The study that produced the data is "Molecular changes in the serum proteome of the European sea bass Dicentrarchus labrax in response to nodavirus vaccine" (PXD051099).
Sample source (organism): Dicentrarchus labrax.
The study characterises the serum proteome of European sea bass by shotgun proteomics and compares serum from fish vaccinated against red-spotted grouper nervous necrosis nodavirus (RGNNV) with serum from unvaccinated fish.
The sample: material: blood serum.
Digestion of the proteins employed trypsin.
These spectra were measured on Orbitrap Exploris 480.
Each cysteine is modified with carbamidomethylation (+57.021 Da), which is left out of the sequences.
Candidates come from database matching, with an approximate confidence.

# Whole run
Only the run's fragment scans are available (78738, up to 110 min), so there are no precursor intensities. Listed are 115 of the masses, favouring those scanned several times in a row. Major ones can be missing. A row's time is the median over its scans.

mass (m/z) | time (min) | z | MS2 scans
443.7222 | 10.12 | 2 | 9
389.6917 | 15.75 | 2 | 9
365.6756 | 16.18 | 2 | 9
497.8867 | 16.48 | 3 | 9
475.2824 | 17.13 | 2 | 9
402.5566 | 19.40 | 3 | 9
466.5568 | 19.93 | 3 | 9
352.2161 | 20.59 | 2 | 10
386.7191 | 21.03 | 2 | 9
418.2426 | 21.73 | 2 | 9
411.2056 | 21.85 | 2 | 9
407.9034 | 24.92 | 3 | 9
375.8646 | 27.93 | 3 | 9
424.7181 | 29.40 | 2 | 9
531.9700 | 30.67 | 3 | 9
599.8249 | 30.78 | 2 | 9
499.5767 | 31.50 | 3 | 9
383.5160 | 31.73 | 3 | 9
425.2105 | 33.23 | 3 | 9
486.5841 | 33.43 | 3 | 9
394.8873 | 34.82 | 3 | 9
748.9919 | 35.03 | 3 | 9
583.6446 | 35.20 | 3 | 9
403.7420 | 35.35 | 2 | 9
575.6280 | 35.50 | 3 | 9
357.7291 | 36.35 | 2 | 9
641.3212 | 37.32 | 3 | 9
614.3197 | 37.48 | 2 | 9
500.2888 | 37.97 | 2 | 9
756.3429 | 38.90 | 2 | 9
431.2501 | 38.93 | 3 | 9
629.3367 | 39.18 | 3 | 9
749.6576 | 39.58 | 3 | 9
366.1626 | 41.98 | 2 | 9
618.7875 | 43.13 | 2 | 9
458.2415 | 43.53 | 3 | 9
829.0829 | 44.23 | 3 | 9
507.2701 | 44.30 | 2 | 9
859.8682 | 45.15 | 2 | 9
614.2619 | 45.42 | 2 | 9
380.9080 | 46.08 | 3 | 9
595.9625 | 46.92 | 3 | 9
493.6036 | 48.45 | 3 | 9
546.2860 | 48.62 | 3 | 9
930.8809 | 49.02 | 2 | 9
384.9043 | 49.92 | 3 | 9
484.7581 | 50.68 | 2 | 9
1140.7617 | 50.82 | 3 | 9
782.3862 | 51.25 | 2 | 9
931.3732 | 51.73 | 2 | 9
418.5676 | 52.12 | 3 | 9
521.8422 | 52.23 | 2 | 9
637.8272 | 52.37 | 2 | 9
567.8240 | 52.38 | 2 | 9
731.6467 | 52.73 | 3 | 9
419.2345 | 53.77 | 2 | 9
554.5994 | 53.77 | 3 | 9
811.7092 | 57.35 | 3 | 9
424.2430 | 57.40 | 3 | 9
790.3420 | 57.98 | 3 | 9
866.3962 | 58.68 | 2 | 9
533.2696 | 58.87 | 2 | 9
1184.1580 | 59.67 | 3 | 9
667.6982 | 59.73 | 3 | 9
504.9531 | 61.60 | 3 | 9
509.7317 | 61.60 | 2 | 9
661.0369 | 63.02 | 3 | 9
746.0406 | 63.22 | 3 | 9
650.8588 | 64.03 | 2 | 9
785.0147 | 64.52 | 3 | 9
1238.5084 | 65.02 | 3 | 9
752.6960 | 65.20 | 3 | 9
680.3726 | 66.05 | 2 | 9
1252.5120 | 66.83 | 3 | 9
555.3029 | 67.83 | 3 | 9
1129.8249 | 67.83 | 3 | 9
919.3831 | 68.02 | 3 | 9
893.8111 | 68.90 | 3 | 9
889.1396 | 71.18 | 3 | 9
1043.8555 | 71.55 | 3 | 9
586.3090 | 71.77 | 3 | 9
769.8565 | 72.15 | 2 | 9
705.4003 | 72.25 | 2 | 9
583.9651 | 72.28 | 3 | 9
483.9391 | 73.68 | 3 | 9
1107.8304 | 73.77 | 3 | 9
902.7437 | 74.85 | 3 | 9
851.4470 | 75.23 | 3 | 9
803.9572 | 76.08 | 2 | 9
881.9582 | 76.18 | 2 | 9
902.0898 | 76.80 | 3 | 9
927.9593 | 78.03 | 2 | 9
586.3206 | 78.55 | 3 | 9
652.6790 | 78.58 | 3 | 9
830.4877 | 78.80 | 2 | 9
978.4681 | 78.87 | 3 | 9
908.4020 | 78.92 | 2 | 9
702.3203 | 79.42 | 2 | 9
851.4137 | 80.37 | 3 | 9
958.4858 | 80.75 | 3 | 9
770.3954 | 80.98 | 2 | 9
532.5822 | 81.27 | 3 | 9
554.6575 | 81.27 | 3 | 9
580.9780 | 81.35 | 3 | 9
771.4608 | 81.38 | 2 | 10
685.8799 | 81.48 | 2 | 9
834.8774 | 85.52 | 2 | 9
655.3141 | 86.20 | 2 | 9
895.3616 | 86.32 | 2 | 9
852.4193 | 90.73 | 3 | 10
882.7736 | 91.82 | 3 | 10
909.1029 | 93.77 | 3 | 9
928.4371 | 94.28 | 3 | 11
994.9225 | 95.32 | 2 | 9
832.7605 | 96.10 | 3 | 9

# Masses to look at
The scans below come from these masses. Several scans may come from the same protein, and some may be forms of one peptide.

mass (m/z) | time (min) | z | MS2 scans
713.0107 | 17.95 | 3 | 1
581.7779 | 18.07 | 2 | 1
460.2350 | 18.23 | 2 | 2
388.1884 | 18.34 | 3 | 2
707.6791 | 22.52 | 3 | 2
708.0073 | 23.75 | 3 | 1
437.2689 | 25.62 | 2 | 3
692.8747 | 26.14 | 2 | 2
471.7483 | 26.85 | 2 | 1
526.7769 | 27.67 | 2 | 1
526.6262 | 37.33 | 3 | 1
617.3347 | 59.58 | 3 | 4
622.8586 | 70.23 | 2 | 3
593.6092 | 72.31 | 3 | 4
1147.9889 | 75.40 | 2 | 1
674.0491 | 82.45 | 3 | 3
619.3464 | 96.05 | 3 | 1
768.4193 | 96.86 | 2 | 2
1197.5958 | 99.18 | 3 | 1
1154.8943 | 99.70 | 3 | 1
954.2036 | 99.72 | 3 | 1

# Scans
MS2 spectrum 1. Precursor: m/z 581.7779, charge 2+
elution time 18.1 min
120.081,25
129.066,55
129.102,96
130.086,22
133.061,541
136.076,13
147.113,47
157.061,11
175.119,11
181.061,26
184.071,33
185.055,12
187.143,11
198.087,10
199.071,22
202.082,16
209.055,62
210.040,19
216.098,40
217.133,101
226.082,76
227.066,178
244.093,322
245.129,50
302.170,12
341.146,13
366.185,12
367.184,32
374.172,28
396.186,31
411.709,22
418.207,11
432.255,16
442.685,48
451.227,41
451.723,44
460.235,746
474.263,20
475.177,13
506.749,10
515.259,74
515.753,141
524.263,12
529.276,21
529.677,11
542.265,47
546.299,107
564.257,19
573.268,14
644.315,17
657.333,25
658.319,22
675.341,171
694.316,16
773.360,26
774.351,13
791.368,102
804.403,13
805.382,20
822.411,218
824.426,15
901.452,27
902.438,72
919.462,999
Proposed sequence: DQPFENREK, 99%
From: EGF-like domain-containing protein (LOC127374539, A0A8C4H5Z3)
Identified fragments: [(147.113, "y1"), (432.255, "y3"), (546.299, "y4"), (675.341, "y5"), (822.411, "y6"), (411.709, "y6++"), (919.462, "y7"), (460.235, "y7++"), (524.263, "y8++"), (244.093, "b2"), (341.146, "b3"), (129.102, "y1-H2O"), (130.086, "y1-NH3"), (529.276, "y4-NH3"), (657.333, "y5-H2O"), (658.319, "y5-NH3"), (804.403, "y6-H2O"), (805.382, "y6-NH3"), (901.452, "y7-H2O"), (902.438, "y7-NH3"), (451.227, "y7-H2O++"), (451.723, "y7-NH3++"), (515.259, "y8-H2O++"), (515.753, "y8-NH3++"), (226.082, "b2-H2O"), (227.066, "b2-NH3"), (216.098, "a2"), (573.268, "parent-NH3++"), (217.133, "PF-CO internal"), (245.129, "PF internal"), (374.172, "PFE internal"), (644.315, "PFENR internal"), (773.360, "PFENRE internal"), (120.081, "imm F")]

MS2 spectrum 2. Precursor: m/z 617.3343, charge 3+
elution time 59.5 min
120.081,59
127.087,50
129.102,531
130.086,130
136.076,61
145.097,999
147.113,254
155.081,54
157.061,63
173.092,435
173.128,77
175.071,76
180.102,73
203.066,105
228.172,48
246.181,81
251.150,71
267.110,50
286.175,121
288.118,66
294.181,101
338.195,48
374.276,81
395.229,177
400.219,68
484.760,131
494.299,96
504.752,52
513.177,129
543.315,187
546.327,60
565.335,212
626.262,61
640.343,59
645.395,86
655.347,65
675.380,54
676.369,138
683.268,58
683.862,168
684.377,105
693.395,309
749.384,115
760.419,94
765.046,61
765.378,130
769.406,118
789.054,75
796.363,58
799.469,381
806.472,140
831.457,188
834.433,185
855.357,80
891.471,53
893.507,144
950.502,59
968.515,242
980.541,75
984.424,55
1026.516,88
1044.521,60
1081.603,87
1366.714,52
Proposed sequence: SDVKLPETSSIQAVTFK, 99%
From: Vitellogenin domain-containing protein (pum2, A0A8P4GDW4)
Identified fragments: [(147.113, "y1"), (294.181, "y2"), (395.229, "y3"), (494.299, "y4"), (565.335, "y5"), (693.395, "y6"), (806.472, "y7"), (893.507, "y8"), (980.541, "y9"), (1081.603, "y10"), (203.066, "b2"), (543.315, "b5"), (769.406, "b7"), (1044.521, "b10"), (129.102, "y1-H2O"), (130.086, "y1-NH3"), (675.380, "y6-H2O"), (676.369, "y6-NH3"), (338.195, "y6-H2O++"), (1026.516, "b10-H2O"), (175.071, "a2"), (400.219, "SIQA internal"), (120.081, "imm F")]

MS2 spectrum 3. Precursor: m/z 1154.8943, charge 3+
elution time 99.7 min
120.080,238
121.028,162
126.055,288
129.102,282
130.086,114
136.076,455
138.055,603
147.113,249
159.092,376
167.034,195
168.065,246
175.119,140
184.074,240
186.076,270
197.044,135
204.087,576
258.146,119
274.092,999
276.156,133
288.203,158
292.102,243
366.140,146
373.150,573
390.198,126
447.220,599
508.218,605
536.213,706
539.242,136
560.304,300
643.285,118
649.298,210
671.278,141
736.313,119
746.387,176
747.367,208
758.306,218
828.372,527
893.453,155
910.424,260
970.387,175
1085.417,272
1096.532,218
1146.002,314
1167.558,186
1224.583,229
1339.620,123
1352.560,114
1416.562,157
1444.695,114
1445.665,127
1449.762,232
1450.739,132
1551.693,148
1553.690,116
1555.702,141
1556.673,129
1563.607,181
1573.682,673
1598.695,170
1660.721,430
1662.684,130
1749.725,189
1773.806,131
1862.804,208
Proposed sequence: LDSLSLQVSNLATDVEWFNYASVYSQDELR, 60%
From: EGF-like domain-containing protein (LOC127374539, A0A8C4H5Z3), if the peptide is right
Identified fragments: [(175.119, "y1"), (288.203, "y2"), (747.367, "y6"), (910.424, "y7"), (1096.532, "y9"), (1167.558, "y10"), (1444.695, "y12"), (120.080, "imm F"), (136.076, "imm Y"), (159.092, "imm W")]

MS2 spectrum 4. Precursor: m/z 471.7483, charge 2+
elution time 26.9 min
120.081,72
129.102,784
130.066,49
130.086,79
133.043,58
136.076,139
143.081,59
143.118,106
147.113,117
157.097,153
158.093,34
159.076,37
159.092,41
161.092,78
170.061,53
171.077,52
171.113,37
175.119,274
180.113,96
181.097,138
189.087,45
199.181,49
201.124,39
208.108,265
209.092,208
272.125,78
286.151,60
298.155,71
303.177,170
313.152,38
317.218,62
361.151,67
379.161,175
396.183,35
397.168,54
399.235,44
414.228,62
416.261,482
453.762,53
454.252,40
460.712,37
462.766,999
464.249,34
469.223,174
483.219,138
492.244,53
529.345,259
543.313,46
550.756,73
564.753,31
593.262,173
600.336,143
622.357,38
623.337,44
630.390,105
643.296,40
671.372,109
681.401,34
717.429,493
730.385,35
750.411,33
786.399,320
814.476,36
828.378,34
Proposed sequence: GVDAGPEGLK, 99%
From: Glycerol-3-phosphate dehydrogenase [NAD(+)] (A0A8C4HID4)
Identified fragments: [(147.113, "y1"), (317.218, "y3"), (543.313, "y5"), (600.336, "y6"), (671.372, "y7"), (786.399, "y8"), (157.097, "b2"), (272.125, "b3"), (130.086, "y1-NH3"), (129.102, "a2")]
Likely also present: QPSTILQR (2+, m/z 471.77): y1 175.119, y2 303.177, b3 313.152, y3 416.261, y4 529.345, y5 630.390, y6 717.429, y7 814.476

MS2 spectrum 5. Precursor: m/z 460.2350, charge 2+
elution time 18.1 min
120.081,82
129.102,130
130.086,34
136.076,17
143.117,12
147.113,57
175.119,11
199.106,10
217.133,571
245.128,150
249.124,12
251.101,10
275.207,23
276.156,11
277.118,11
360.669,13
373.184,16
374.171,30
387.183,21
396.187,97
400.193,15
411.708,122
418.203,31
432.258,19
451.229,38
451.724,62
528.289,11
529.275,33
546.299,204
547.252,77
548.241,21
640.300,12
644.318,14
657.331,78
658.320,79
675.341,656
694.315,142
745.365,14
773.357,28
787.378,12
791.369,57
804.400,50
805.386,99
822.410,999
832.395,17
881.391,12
Relative to scan 1, this peptide measures about 243.09 Da lighter. Recurring here: scan 1's y1, y3, y4, y5, y6 and y6++.
Proposed sequence: PFENREK, 99%
From: EGF-like domain-containing protein (LOC127374539, A0A8C4H5Z3)
Identified fragments: [(147.113, "y1"), (276.156, "y2"), (432.258, "y3"), (546.299, "y4"), (675.341, "y5"), (822.410, "y6"), (411.708, "y6++"), (245.128, "b2"), (374.171, "b3"), (644.318, "b5"), (773.357, "b6"), (387.183, "b6++"), (129.102, "y1-H2O"), (130.086, "y1-NH3"), (528.289, "y4-H2O"), (529.275, "y4-NH3"), (657.331, "y5-H2O"), (658.320, "y5-NH3"), (804.400, "y6-H2O"), (805.386, "y6-NH3"), (217.133, "a2"), (745.365, "a6"), (451.229, "parent-H2O++"), (451.724, "parent-NH3++"), (249.124, "FE-CO internal"), (277.118, "FE internal"), (400.193, "ENR internal"), (120.081, "imm F")]

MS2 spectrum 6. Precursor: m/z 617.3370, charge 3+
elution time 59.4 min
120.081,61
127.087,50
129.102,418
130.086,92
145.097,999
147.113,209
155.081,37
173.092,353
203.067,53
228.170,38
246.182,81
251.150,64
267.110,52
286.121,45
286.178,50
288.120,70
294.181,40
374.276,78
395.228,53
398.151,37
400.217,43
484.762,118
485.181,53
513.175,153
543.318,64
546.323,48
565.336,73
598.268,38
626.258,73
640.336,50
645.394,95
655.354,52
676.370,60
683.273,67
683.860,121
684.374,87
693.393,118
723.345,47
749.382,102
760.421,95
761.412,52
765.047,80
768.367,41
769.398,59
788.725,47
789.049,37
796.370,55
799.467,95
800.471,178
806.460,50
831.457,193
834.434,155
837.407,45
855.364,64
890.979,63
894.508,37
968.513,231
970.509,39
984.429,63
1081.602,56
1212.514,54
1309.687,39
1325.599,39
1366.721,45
Same precursor as scan 2 and at about the same time. Recurring here: scan 2's b5, b7, y1, y2, y3, y5, y6 and y10.
Proposed sequence: SDVKLPETSSIQAVTFK, 90%
From: Vitellogenin domain-containing protein (pum2, A0A8P4GDW4)
Identified fragments: [(147.113, "y1"), (294.181, "y2"), (395.228, "y3"), (565.336, "y5"), (693.393, "y6"), (1081.602, "y10"), (203.067, "b2"), (543.318, "b5"), (769.398, "b7"), (129.102, "y1-H2O"), (130.086, "y1-NH3"), (676.370, "y6-NH3"), (120.081, "imm F")]

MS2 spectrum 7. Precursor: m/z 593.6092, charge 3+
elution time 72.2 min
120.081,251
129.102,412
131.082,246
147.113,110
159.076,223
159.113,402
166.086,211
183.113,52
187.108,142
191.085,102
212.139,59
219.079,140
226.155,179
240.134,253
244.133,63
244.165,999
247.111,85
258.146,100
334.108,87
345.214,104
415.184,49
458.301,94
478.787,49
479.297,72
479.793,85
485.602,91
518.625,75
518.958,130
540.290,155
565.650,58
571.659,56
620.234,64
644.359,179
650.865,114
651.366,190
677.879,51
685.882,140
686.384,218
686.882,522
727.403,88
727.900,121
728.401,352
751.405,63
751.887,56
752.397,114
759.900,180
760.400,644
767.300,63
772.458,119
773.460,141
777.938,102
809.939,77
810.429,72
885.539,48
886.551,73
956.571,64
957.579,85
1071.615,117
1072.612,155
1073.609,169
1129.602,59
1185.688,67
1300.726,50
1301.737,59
Proposed sequence: no reliable match
Seems to contain ions of: ASVM[Oxidation]ADIDALKADITPK (3+, m/z 592.31): y1 147.113, b2 159.076, y2 244.165, b3 258.146, y3 345.214, y4 458.301, y6 644.359, y7 772.458, y8 885.539, y9 956.571

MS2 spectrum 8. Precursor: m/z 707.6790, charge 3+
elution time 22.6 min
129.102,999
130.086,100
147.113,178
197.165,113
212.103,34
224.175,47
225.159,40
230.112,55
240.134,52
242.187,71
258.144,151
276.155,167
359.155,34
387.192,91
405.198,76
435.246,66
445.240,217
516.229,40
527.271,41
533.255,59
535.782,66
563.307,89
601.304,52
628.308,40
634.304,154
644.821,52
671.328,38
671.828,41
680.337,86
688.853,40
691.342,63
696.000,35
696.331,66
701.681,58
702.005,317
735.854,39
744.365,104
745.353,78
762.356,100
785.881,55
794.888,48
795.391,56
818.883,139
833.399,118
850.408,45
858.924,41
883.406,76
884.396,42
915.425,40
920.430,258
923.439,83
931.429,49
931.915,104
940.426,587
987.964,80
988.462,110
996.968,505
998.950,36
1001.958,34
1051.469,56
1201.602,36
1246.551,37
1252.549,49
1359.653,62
Proposed sequence: KLNELRDNSMSAQTQEEK, 99%
From: EGF-like domain-containing protein (LOC127374539, A0A8C4H5Z3)
Identified fragments: [(147.113, "y1"), (276.155, "y2"), (405.198, "y3"), (533.255, "y4"), (634.304, "y5"), (762.356, "y6"), (833.399, "y7"), (920.430, "y8"), (1051.469, "y9"), (1252.549, "y11"), (818.883, "y14++"), (883.406, "y15++"), (940.426, "y16++"), (996.968, "y17++"), (242.187, "b2"), (435.246, "b7++"), (535.782, "b9++"), (1201.602, "b10"), (601.304, "b10++"), (644.821, "b11++"), (680.337, "b12++"), (744.365, "b13++"), (794.888, "b14++"), (858.924, "b15++"), (923.439, "b16++"), (987.964, "b17++"), (129.102, "y1-H2O"), (130.086, "y1-NH3"), (258.144, "y2-H2O"), (387.192, "y3-H2O"), (516.229, "y4-NH3"), (931.429, "y16-H2O++"), (931.915, "y16-NH3++"), (988.462, "y17-NH3++"), (224.175, "b2-H2O"), (225.159, "b2-NH3"), (527.271, "b9-NH3++"), (671.328, "b12-H2O++"), (671.828, "b12-NH3++"), (735.854, "b13-NH3++"), (785.881, "b14-H2O++"), (850.408, "b15-NH3++"), (701.681, "parent-H2O+++"), (702.005, "parent-NH3+++"), (212.103, "QT-H2O internal"), (230.112, "QT internal"), (359.155, "TQE internal"), (795.391, "b14++ isotope")]

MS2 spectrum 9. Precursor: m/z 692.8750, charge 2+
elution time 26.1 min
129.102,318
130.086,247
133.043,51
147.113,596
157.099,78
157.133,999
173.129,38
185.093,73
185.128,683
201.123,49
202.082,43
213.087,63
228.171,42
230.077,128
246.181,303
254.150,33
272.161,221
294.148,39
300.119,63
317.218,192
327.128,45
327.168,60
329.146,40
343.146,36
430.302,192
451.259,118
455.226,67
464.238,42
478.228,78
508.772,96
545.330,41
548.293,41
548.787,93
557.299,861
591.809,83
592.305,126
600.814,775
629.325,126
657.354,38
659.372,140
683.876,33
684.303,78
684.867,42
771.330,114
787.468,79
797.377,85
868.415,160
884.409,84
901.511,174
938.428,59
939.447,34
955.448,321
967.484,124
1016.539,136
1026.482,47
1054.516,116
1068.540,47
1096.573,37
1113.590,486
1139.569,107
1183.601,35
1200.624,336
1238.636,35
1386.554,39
Proposed sequence: unknown

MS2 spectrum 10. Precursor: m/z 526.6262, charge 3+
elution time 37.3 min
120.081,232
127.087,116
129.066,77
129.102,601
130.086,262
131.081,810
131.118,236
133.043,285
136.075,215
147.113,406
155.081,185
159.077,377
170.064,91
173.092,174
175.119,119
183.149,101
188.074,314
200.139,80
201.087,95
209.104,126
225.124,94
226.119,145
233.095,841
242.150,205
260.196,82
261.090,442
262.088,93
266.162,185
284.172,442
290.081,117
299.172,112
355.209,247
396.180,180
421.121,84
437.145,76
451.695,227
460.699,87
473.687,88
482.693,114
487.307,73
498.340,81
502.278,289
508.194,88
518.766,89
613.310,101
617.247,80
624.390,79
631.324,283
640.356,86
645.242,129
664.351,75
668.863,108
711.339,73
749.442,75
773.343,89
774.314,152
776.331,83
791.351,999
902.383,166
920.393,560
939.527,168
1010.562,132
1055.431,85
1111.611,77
Proposed sequence: LQGPATASEVHQVLK, 90%
From: Glycerol-3-phosphate dehydrogenase [NAD(+)] (A0A8C4HID4)
Identified fragments: [(147.113, "y1"), (260.196, "y2"), (624.390, "y5"), (939.527, "y8"), (1010.562, "y9"), (1111.611, "y10"), (640.356, "y12++"), (668.863, "y13++"), (242.150, "b2"), (299.172, "b3"), (129.102, "y1-H2O"), (130.086, "y1-NH3"), (225.124, "b2-NH3")]

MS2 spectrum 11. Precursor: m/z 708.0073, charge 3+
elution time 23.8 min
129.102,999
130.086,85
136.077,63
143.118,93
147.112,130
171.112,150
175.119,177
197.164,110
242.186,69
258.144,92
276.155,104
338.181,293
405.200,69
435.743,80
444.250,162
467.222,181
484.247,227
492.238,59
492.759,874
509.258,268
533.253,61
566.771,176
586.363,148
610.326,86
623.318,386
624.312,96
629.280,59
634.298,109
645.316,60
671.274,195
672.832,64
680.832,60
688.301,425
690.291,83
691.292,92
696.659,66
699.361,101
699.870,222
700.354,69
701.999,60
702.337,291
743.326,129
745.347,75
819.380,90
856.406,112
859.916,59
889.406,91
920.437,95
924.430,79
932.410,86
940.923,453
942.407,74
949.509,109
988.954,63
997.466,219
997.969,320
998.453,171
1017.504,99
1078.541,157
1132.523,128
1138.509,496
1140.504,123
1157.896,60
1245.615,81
Compared with scan 8, the neutral mass is about 0.98 Da heavier. Shared peaks include that scan's b2, y1, y2, y3, y4, y5 and y8. Moved by the same mass, divided by the ion's charge: scan 8's b11++ to 645.316, b12++ to 680.832, y14++ to 819.380, y16++ to 940.923, y17++ to 997.466.
Proposed sequence: KLNELRDN[Deamidated]SMSAQTQEEK, 75%; alternatively KLN[Deamidated]ELRDNSMSAQTQEEK, 15%
Same sequence; the site is what is uncertain.
From: EGF-like domain-containing protein (LOC127374539, A0A8C4H5Z3)
Identified fragments, taking the likeliest candidate: [(147.112, "y1"), (276.155, "y2"), (405.200, "y3"), (533.253, "y4"), (634.298, "y5"), (920.437, "y8"), (1138.509, "y10"), (819.380, "y14++"), (940.923, "y16++"), (997.466, "y17++"), (242.186, "b2"), (492.759, "b8++"), (645.316, "b11++"), (680.832, "b12++"), (129.102, "y1-H2O"), (130.086, "y1-NH3"), (258.144, "y2-H2O"), (745.347, "y6-NH3"), (932.410, "y16-NH3++"), (988.954, "y17-NH3++"), (484.247, "b8-NH3++"), (701.999, "parent-H2O+++"), (702.337, "parent-NH3+++"), (997.969, "y17++ isotope")]

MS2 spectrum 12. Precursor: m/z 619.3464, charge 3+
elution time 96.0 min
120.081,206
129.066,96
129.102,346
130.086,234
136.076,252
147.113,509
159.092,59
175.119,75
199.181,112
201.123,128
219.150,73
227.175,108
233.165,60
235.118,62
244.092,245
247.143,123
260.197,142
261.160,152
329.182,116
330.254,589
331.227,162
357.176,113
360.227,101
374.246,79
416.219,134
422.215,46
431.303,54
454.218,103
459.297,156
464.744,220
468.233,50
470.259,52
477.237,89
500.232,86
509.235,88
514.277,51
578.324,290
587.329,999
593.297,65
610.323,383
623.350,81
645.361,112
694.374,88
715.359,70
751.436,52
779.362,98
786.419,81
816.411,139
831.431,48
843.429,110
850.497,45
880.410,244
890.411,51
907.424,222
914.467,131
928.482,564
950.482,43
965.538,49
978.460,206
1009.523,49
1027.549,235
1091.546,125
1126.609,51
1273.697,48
Proposed sequence: GADILIFVVPHQFIMR, 99%
From: Glycerol-3-phosphate dehydrogenase [NAD(+)] (A0A8C4HID4)
Identified fragments: [(175.119, "y1"), (694.374, "y5"), (831.431, "y6"), (416.219, "y6++"), (928.482, "y7"), (464.744, "y7++"), (1027.549, "y8"), (514.277, "y8++"), (1126.609, "y9"), (1273.697, "y10"), (129.066, "b2"), (244.092, "b3"), (357.176, "b4"), (470.259, "b5"), (329.182, "a4"), (360.227, "IFV internal"), (374.246, "LIF internal"), (459.297, "IFVV internal"), (120.081, "imm F")]

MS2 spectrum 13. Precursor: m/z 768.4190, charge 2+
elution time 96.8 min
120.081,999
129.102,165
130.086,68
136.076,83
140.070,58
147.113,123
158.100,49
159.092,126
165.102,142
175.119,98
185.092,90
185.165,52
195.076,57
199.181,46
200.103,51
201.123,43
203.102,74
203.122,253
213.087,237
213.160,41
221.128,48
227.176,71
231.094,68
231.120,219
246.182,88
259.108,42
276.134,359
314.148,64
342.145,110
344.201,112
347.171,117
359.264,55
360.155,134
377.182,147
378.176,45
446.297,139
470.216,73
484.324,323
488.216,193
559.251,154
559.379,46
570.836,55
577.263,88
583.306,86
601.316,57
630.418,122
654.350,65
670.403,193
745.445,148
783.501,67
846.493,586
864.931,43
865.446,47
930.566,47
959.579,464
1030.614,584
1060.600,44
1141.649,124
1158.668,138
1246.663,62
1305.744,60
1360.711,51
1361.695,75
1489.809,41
Proposed sequence: ETFQAITDALSLVK, 99%
From: EGF-like domain-containing protein (LOC127374539, A0A8C4H5Z3)
Identified fragments: [(147.113, "y1"), (246.182, "y2"), (359.264, "y3"), (446.297, "y4"), (559.379, "y5"), (630.418, "y6"), (745.445, "y7"), (846.493, "y8"), (959.579, "y9"), (1030.614, "y10"), (1158.668, "y11"), (1305.744, "y12"), (231.094, "b2"), (577.263, "b5"), (129.102, "y1-H2O"), (130.086, "y1-NH3"), (1141.649, "y11-NH3"), (570.836, "y11-H2O++"), (213.087, "b2-H2O"), (360.155, "b3-H2O"), (488.216, "b4-H2O"), (559.251, "b5-H2O"), (203.102, "a2"), (185.165, "LV-CO internal"), (200.103, "QA internal"), (201.123, "LS internal"), (213.160, "LV internal"), (276.134, "FQ internal"), (347.171, "FQA internal"), (377.182, "TFQ internal"), (120.081, "imm F")]

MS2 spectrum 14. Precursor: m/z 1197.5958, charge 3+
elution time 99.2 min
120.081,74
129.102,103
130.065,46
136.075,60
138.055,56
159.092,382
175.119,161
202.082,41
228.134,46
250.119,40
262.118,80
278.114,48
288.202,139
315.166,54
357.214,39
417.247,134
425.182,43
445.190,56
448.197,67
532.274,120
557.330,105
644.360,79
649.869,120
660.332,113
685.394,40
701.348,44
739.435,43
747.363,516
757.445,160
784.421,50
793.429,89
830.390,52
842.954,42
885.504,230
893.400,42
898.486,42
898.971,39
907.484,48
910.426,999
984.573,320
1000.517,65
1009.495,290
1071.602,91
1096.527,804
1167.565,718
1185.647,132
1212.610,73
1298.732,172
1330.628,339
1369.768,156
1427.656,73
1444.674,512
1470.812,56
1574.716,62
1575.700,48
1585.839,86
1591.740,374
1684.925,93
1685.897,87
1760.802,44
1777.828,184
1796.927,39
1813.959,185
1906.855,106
Proposed sequence: KLDSLSLQVSNLATDVEWFNYASVYSQDELR, 99%
From: EGF-like domain-containing protein (LOC127374539, A0A8C4H5Z3)
Identified fragments: [(175.119, "y1"), (288.202, "y2"), (417.247, "y3"), (532.274, "y4"), (660.332, "y5"), (747.363, "y6"), (910.426, "y7"), (1009.495, "y8"), (1096.527, "y9"), (1167.565, "y10"), (1330.628, "y11"), (1444.674, "y12"), (1591.740, "y13"), (1777.828, "y14"), (1906.855, "y15"), (357.214, "b3"), (557.330, "b5"), (644.360, "b6"), (757.445, "b7"), (885.504, "b8"), (984.573, "b9"), (1071.602, "b10"), (1185.647, "b11"), (1298.732, "b12"), (649.869, "b12++"), (1369.768, "b13"), (685.394, "b13++"), (1470.812, "b14"), (1585.839, "b15"), (793.429, "b15++"), (1684.925, "b16"), (842.954, "b16++"), (1813.959, "b17"), (907.484, "b17++"), (1000.517, "b18++"), (1212.610, "b21++"), (893.400, "y7-NH3"), (1427.656, "y12-NH3"), (1574.716, "y13-NH3"), (1760.802, "y14-NH3"), (739.435, "b7-H2O"), (784.421, "b15-H2O++"), (1796.927, "b17-NH3"), (898.486, "b17-H2O++"), (898.971, "b17-NH3++"), (202.082, "SN internal"), (228.134, "QV internal"), (250.119, "NY-CO internal"), (262.118, "FN internal"), (278.114, "NY internal"), (315.166, "QVS internal"), (425.182, "FNY internal"), (445.190, "TDVE internal"), (448.197, "WFN internal"), (120.081, "imm F"), (136.075, "imm Y"), (159.092, "imm W")]

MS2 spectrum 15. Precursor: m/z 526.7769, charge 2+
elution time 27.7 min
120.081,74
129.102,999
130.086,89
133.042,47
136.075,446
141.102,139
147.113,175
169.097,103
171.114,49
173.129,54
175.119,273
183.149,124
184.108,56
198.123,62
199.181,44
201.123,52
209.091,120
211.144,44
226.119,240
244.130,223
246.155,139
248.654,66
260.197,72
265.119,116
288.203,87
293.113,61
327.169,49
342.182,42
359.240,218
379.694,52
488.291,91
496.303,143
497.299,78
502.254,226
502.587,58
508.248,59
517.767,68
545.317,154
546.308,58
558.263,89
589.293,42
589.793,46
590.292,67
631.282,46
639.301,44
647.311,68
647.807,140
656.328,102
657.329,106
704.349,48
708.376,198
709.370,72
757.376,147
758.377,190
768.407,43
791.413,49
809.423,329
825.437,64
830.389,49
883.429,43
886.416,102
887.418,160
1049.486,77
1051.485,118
Proposed sequence: DKTYGPMLK, 99%
From: Glycerol-3-phosphate dehydrogenase [NAD(+)] (A0A8C4HID4)
Identified fragments: [(147.113, "y1"), (260.197, "y2"), (488.291, "y4"), (545.317, "y5"), (708.376, "y6"), (809.423, "y7"), (244.130, "b2"), (129.102, "y1-H2O"), (130.086, "y1-NH3"), (791.413, "y7-H2O"), (226.119, "b2-H2O"), (327.169, "b3-H2O"), (517.767, "parent-H2O++"), (136.075, "imm Y")]
Likely also present: APIDKYETCHLAR (3+, m/z 525.26): b2 169.097, y1 175.119, y2 246.155, y3 359.240, y4 496.303, y5 656.328, y6 757.376, y7 886.416, y8 1049.486

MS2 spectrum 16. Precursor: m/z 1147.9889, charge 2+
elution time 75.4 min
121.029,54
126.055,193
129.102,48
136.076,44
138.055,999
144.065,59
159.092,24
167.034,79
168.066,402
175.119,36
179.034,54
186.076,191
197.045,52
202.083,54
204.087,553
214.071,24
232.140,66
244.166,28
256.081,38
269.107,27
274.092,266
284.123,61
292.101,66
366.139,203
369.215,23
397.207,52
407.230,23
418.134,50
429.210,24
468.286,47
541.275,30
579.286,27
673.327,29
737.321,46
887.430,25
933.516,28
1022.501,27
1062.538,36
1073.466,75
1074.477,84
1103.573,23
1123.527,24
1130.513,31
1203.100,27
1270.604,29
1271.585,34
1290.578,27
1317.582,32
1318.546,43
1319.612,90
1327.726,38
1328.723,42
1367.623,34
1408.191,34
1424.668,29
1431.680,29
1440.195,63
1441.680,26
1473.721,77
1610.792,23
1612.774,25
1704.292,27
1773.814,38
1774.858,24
Proposed sequence: no peptide assigned

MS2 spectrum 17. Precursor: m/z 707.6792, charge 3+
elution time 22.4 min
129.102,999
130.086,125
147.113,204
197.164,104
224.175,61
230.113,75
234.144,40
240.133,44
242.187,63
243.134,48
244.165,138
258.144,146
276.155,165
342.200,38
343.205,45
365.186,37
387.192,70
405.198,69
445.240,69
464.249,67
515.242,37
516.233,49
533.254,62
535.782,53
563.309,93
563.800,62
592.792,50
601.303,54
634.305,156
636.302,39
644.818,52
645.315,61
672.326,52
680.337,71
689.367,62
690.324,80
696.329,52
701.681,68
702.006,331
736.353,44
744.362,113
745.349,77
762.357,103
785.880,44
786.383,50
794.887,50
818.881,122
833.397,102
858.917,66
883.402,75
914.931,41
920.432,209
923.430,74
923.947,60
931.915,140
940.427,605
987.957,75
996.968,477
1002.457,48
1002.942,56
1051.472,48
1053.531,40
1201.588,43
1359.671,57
The same precursor as scan 8 and at about the same time. Shared peaks include that scan's y6, y7, y8, y9, y14++, y15++, y16++ and y17++.
Proposed sequence: KLNELRDNSMSAQTQEEK, 99%
From: EGF-like domain-containing protein (LOC127374539, A0A8C4H5Z3)
Identified fragments: [(147.113, "y1"), (276.155, "y2"), (405.198, "y3"), (533.254, "y4"), (634.305, "y5"), (762.357, "y6"), (833.397, "y7"), (920.432, "y8"), (1051.472, "y9"), (818.881, "y14++"), (883.402, "y15++"), (940.427, "y16++"), (996.968, "y17++"), (242.187, "b2"), (535.782, "b9++"), (1201.588, "b10"), (601.303, "b10++"), (644.818, "b11++"), (1359.671, "b12"), (680.337, "b12++"), (744.362, "b13++"), (794.887, "b14++"), (858.917, "b15++"), (923.430, "b16++"), (987.957, "b17++"), (129.102, "y1-H2O"), (130.086, "y1-NH3"), (258.144, "y2-H2O"), (387.192, "y3-H2O"), (515.242, "y4-H2O"), (516.233, "y4-NH3"), (931.915, "y16-NH3++"), (224.175, "b2-H2O"), (1053.531, "b9-NH3"), (592.792, "b10-NH3++"), (636.302, "b11-NH3++"), (785.880, "b14-H2O++"), (786.383, "b14-NH3++"), (914.931, "b16-NH3++"), (701.681, "parent-H2O+++"), (702.006, "parent-NH3+++"), (230.113, "QT internal"), (243.134, "EL internal"), (645.315, "b11++ isotope")]

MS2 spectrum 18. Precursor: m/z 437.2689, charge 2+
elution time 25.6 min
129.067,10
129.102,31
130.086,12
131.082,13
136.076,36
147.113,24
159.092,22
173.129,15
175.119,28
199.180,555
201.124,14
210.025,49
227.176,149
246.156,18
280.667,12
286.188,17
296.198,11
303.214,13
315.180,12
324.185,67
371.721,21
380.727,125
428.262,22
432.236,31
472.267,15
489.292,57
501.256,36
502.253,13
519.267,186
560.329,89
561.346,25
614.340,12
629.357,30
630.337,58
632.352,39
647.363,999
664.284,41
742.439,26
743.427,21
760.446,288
Proposed sequence: ILSAWRK, 99%
From: EGF-like domain-containing protein (LOC127374539, A0A8C4H5Z3)
Identified fragments: [(147.113, "y1"), (303.214, "y2"), (489.292, "y3"), (560.329, "y4"), (280.667, "y4++"), (647.363, "y5"), (324.185, "y5++"), (760.446, "y6"), (380.727, "y6++"), (227.176, "b2"), (129.102, "y1-H2O"), (130.086, "y1-NH3"), (286.188, "y2-NH3"), (472.267, "y3-NH3"), (629.357, "y5-H2O"), (630.337, "y5-NH3"), (315.180, "y5-H2O++"), (742.439, "y6-H2O"), (743.427, "y6-NH3"), (371.721, "y6-H2O++"), (296.198, "b3-H2O"), (199.180, "a2"), (428.262, "parent-H2O++"), (173.129, "LS-CO internal"), (201.124, "LS internal"), (501.256, "SAWR internal"), (159.092, "imm W")]

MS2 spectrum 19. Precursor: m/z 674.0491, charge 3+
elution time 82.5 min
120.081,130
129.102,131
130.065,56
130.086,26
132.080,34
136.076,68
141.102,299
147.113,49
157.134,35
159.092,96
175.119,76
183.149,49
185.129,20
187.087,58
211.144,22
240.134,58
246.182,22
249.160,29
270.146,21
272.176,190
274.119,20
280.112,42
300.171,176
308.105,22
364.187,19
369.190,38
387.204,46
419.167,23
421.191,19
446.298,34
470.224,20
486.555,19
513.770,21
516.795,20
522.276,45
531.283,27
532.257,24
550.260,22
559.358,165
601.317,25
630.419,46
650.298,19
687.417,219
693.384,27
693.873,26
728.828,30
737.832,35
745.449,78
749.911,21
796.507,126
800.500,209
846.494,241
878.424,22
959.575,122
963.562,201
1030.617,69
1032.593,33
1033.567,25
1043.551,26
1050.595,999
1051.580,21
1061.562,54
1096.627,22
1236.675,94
Relative to scan 13, this peptide measures about 484.30 Da heavier. Shared peaks include scan 13's y1, y2, y4, y6, y7, y8, y9 and y10. Shifted by that mass: that scan's b5 to 1061.562 (b9 here).
Proposed sequence: EKVKETFQAITDALSLVK, 90%
From: EGF-like domain-containing protein (LOC127374539, A0A8C4H5Z3)
Identified fragments: [(147.113, "y1"), (246.182, "y2"), (446.298, "y4"), (630.419, "y6"), (745.449, "y7"), (846.494, "y8"), (959.575, "y9"), (1030.617, "y10"), (1061.562, "b9"), (531.283, "b9++"), (129.102, "y1-H2O"), (130.086, "y1-NH3"), (240.134, "b2-H2O"), (1043.551, "b9-H2O"), (522.276, "b9-H2O++"), (1033.567, "a9"), (120.081, "imm F")]

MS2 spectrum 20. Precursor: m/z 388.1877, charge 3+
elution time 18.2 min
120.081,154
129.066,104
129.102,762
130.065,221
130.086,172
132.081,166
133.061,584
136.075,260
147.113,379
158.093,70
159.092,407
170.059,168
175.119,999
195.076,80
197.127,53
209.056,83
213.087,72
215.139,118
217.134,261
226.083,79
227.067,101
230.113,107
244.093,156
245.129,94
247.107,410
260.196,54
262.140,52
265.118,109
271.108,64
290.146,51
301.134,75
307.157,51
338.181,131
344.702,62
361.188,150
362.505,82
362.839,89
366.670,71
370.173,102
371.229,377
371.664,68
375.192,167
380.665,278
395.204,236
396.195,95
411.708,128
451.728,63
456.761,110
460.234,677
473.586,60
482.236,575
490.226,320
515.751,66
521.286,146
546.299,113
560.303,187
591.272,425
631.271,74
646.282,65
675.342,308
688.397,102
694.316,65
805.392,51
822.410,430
Same neutral mass as scan 1, at another charge and at about the same time. The peaks in common include scan 1's b2, y1, y4, y5, y6, y6++ and y7++.
Proposed sequence: DQPFENREK, 99%
From: EGF-like domain-containing protein (LOC127374539, A0A8C4H5Z3)
Identified fragments: [(147.113, "y1"), (546.299, "y4"), (675.342, "y5"), (822.410, "y6"), (411.708, "y6++"), (460.234, "y7++"), (307.157, "y7+++"), (244.093, "b2"), (129.102, "y1-H2O"), (130.086, "y1-NH3"), (515.751, "y8-NH3++"), (226.083, "b2-H2O"), (227.067, "b2-NH3"), (120.081, "imm F")]

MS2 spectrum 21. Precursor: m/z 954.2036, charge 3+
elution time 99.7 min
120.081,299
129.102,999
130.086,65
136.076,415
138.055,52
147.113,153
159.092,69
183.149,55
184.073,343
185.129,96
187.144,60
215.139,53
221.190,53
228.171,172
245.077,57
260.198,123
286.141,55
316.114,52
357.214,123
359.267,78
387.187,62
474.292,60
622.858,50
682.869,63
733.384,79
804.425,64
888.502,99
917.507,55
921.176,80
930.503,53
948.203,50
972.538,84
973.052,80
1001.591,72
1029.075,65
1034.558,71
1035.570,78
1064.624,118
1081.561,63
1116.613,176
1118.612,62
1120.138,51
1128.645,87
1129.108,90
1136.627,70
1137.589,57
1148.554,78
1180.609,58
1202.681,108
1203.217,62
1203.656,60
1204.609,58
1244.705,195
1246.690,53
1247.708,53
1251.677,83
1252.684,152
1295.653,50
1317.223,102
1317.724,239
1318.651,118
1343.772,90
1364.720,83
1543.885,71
Proposed sequence: VKETFQAITDALSLVKDLSEVVDVLK, 99%
From: EGF-like domain-containing protein (LOC127374539, A0A8C4H5Z3)
Identified fragments: [(147.113, "y1"), (260.198, "y2"), (359.267, "y3"), (474.292, "y4"), (888.502, "y8"), (1001.591, "y9"), (1116.613, "y10"), (1244.705, "y11"), (622.858, "y11++"), (1343.772, "y12"), (1543.885, "y14"), (972.538, "y18++"), (1029.075, "y19++"), (1064.624, "y20++"), (1128.645, "y21++"), (1252.684, "y23++"), (1317.223, "y24++"), (921.176, "y25+++"), (228.171, "b2"), (357.214, "b3"), (733.384, "b6"), (804.425, "b7"), (917.507, "b8"), (1204.609, "b11"), (1317.724, "b12"), (930.503, "b17++"), (1251.677, "b23++"), (129.102, "y1-H2O"), (130.086, "y1-NH3"), (1120.138, "y21-NH3++"), (948.203, "parent-H2O+++"), (185.129, "AI internal"), (187.144, "IT-CO internal"), (215.139, "IT internal"), (387.187, "DALS internal"), (120.081, "imm F")]

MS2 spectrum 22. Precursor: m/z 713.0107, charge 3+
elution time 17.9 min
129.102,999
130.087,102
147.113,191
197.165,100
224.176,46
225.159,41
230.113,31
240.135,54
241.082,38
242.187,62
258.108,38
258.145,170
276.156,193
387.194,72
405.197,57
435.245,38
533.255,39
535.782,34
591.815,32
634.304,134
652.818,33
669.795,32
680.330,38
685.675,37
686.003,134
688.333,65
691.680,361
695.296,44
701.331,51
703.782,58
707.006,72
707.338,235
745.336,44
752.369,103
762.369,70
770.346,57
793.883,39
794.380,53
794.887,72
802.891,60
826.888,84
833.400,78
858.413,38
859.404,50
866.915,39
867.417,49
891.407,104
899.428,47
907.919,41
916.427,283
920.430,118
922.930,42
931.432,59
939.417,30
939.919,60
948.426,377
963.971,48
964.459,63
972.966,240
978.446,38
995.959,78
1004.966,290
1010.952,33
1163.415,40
Against scan 17, the neutral mass is about 15.99 Da heavier. The peaks in common include that scan's y1, y2, y3, y4, y5, y6, y7 and y8. Shifted by that mass, divided by the ion's charge: scan 17's b11++ to 652.818, b12++ to 688.333, b13++ to 752.369, b14++ to 802.891, b15++ to 866.915.
Proposed sequence: KLNELRDNSM[Oxidation]SAQTQEEK, 99%
From: EGF-like domain-containing protein (LOC127374539, A0A8C4H5Z3)
Identified fragments: [(147.113, "y1"), (276.156, "y2"), (405.197, "y3"), (533.255, "y4"), (634.304, "y5"), (762.369, "y6"), (833.400, "y7"), (920.430, "y8"), (770.346, "y13++"), (826.888, "y14++"), (891.407, "y15++"), (948.426, "y16++"), (1004.966, "y17++"), (242.187, "b2"), (435.245, "b7++"), (535.782, "b9++"), (652.818, "b11++"), (688.333, "b12++"), (752.369, "b13++"), (802.891, "b14++"), (866.915, "b15++"), (931.432, "b16++"), (995.959, "b17++"), (129.102, "y1-H2O"), (130.087, "y1-NH3"), (258.145, "y2-H2O"), (387.194, "y3-H2O"), (745.336, "y6-NH3"), (794.887, "y14-CH4SO++"), (859.404, "y15-CH4SO++"), (916.427, "y16-CH4SO++"), (939.417, "y16-H2O++"), (939.919, "y16-NH3++"), (972.966, "y17-CH4SO++"), (224.176, "b2-H2O"), (225.159, "b2-NH3"), (793.883, "b14-H2O++"), (794.380, "b14-NH3++"), (858.413, "b15-NH3++"), (922.930, "b16-NH3++"), (691.680, "parent-CH4SO+++"), (707.006, "parent-H2O+++"), (707.338, "parent-NH3+++"), (230.113, "QT internal"), (258.108, "QE internal"), (867.417, "b15++ isotope")]

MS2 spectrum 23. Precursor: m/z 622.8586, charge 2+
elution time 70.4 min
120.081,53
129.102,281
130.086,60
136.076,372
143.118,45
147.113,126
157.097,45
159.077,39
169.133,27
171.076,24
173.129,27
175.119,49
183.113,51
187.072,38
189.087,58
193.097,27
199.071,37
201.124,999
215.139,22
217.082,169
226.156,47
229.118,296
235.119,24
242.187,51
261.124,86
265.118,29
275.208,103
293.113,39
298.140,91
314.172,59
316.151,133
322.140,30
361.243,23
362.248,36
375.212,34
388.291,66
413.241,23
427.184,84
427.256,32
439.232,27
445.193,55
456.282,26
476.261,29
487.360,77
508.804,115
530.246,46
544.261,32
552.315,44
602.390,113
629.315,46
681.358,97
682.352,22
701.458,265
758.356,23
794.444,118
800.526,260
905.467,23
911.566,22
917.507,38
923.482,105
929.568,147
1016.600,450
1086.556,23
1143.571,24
Proposed sequence: DLSEVVDVLKK, 99%
From: EGF-like domain-containing protein (LOC127374539, A0A8C4H5Z3)
Identified fragments: [(147.113, "y1"), (275.208, "y2"), (388.291, "y3"), (487.360, "y4"), (602.390, "y5"), (701.458, "y6"), (800.526, "y7"), (929.568, "y8"), (1016.600, "y9"), (508.804, "y9++"), (229.118, "b2"), (316.151, "b3"), (445.193, "b4"), (544.261, "b5"), (758.356, "b7"), (129.102, "y1-H2O"), (130.086, "y1-NH3"), (456.282, "y8-H2O++"), (298.140, "b3-H2O"), (427.184, "b4-H2O"), (201.124, "a2"), (189.087, "SE-CO internal"), (199.071, "SE-H2O internal"), (217.082, "SE internal"), (242.187, "LK internal"), (314.172, "VVD internal"), (413.241, "VVDV internal"), (427.256, "VDVL internal")]

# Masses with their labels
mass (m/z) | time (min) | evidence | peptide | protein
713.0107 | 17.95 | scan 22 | KLNELRDNSM[Oxidation]SAQTQEEK | EGF-like domain-containing protein (A0A8C4H5Z3)
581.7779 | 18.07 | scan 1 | DQPFENREK | EGF-like domain-containing protein (A0A8C4H5Z3)
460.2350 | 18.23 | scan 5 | PFENREK | EGF-like domain-containing protein (A0A8C4H5Z3)
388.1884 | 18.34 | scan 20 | DQPFENREK | EGF-like domain-containing protein (A0A8C4H5Z3)
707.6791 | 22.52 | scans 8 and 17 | KLNELRDNSMSAQTQEEK | EGF-like domain-containing protein (A0A8C4H5Z3)
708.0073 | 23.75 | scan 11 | KLNELRDN[Deamidated]SMSAQTQEEK (site uncertain) | EGF-like domain-containing protein (A0A8C4H5Z3)
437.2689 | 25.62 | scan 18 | ILSAWRK | EGF-like domain-containing protein (A0A8C4H5Z3)
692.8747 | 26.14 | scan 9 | unknown | -
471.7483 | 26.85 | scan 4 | GVDAGPEGLK | Glycerol-3-phosphate dehydrogenase [NAD(+)] (A0A8C4HID4)
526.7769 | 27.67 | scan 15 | DKTYGPMLK | Glycerol-3-phosphate dehydrogenase [NAD(+)] (A0A8C4HID4)
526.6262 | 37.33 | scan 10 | LQGPATASEVHQVLK | Glycerol-3-phosphate dehydrogenase [NAD(+)] (A0A8C4HID4)
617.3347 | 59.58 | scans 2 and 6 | SDVKLPETSSIQAVTFK | pum2
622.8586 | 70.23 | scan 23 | DLSEVVDVLKK | EGF-like domain-containing protein (A0A8C4H5Z3)
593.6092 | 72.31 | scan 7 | unknown | -
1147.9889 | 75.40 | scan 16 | unknown | -
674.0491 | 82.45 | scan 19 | EKVKETFQAITDALSLVK | EGF-like domain-containing protein (A0A8C4H5Z3)
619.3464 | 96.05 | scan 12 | GADILIFVVPHQFIMR | Glycerol-3-phosphate dehydrogenase [NAD(+)] (A0A8C4HID4)
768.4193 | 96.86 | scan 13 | ETFQAITDALSLVK | EGF-like domain-containing protein (A0A8C4H5Z3)
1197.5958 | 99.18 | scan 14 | KLDSLSLQVSNLATDVEWFNYASVYSQDELR | EGF-like domain-containing protein (A0A8C4H5Z3)
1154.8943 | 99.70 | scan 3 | LDSLSLQVSNLATDVEWFNYASVYSQDELR (uncertain) | EGF-like domain-containing protein (A0A8C4H5Z3), if the peptide is right
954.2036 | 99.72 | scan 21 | VKETFQAITDALSLVKDLSEVVDVLK | EGF-like domain-containing protein (A0A8C4H5Z3)

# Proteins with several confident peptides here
- Scans 1, 5, 8, 11, 13, 14, 17, 18, 19, 20, 21, 22 and 23: 9 peptides of EGF-like domain-containing protein (LOC127374539, A0A8C4H5Z3). These scans cover residues 43-78 and 124-178 of its 540 residues. Scan 3 may belong here too.
- Scans 4, 10, 12 and 15: 4 peptides of Glycerol-3-phosphate dehydrogenase [NAD(+)] (A0A8C4HID4). These scans cover residues 93-108, 129-138, 178-186 and 306-320 of its 358 residues.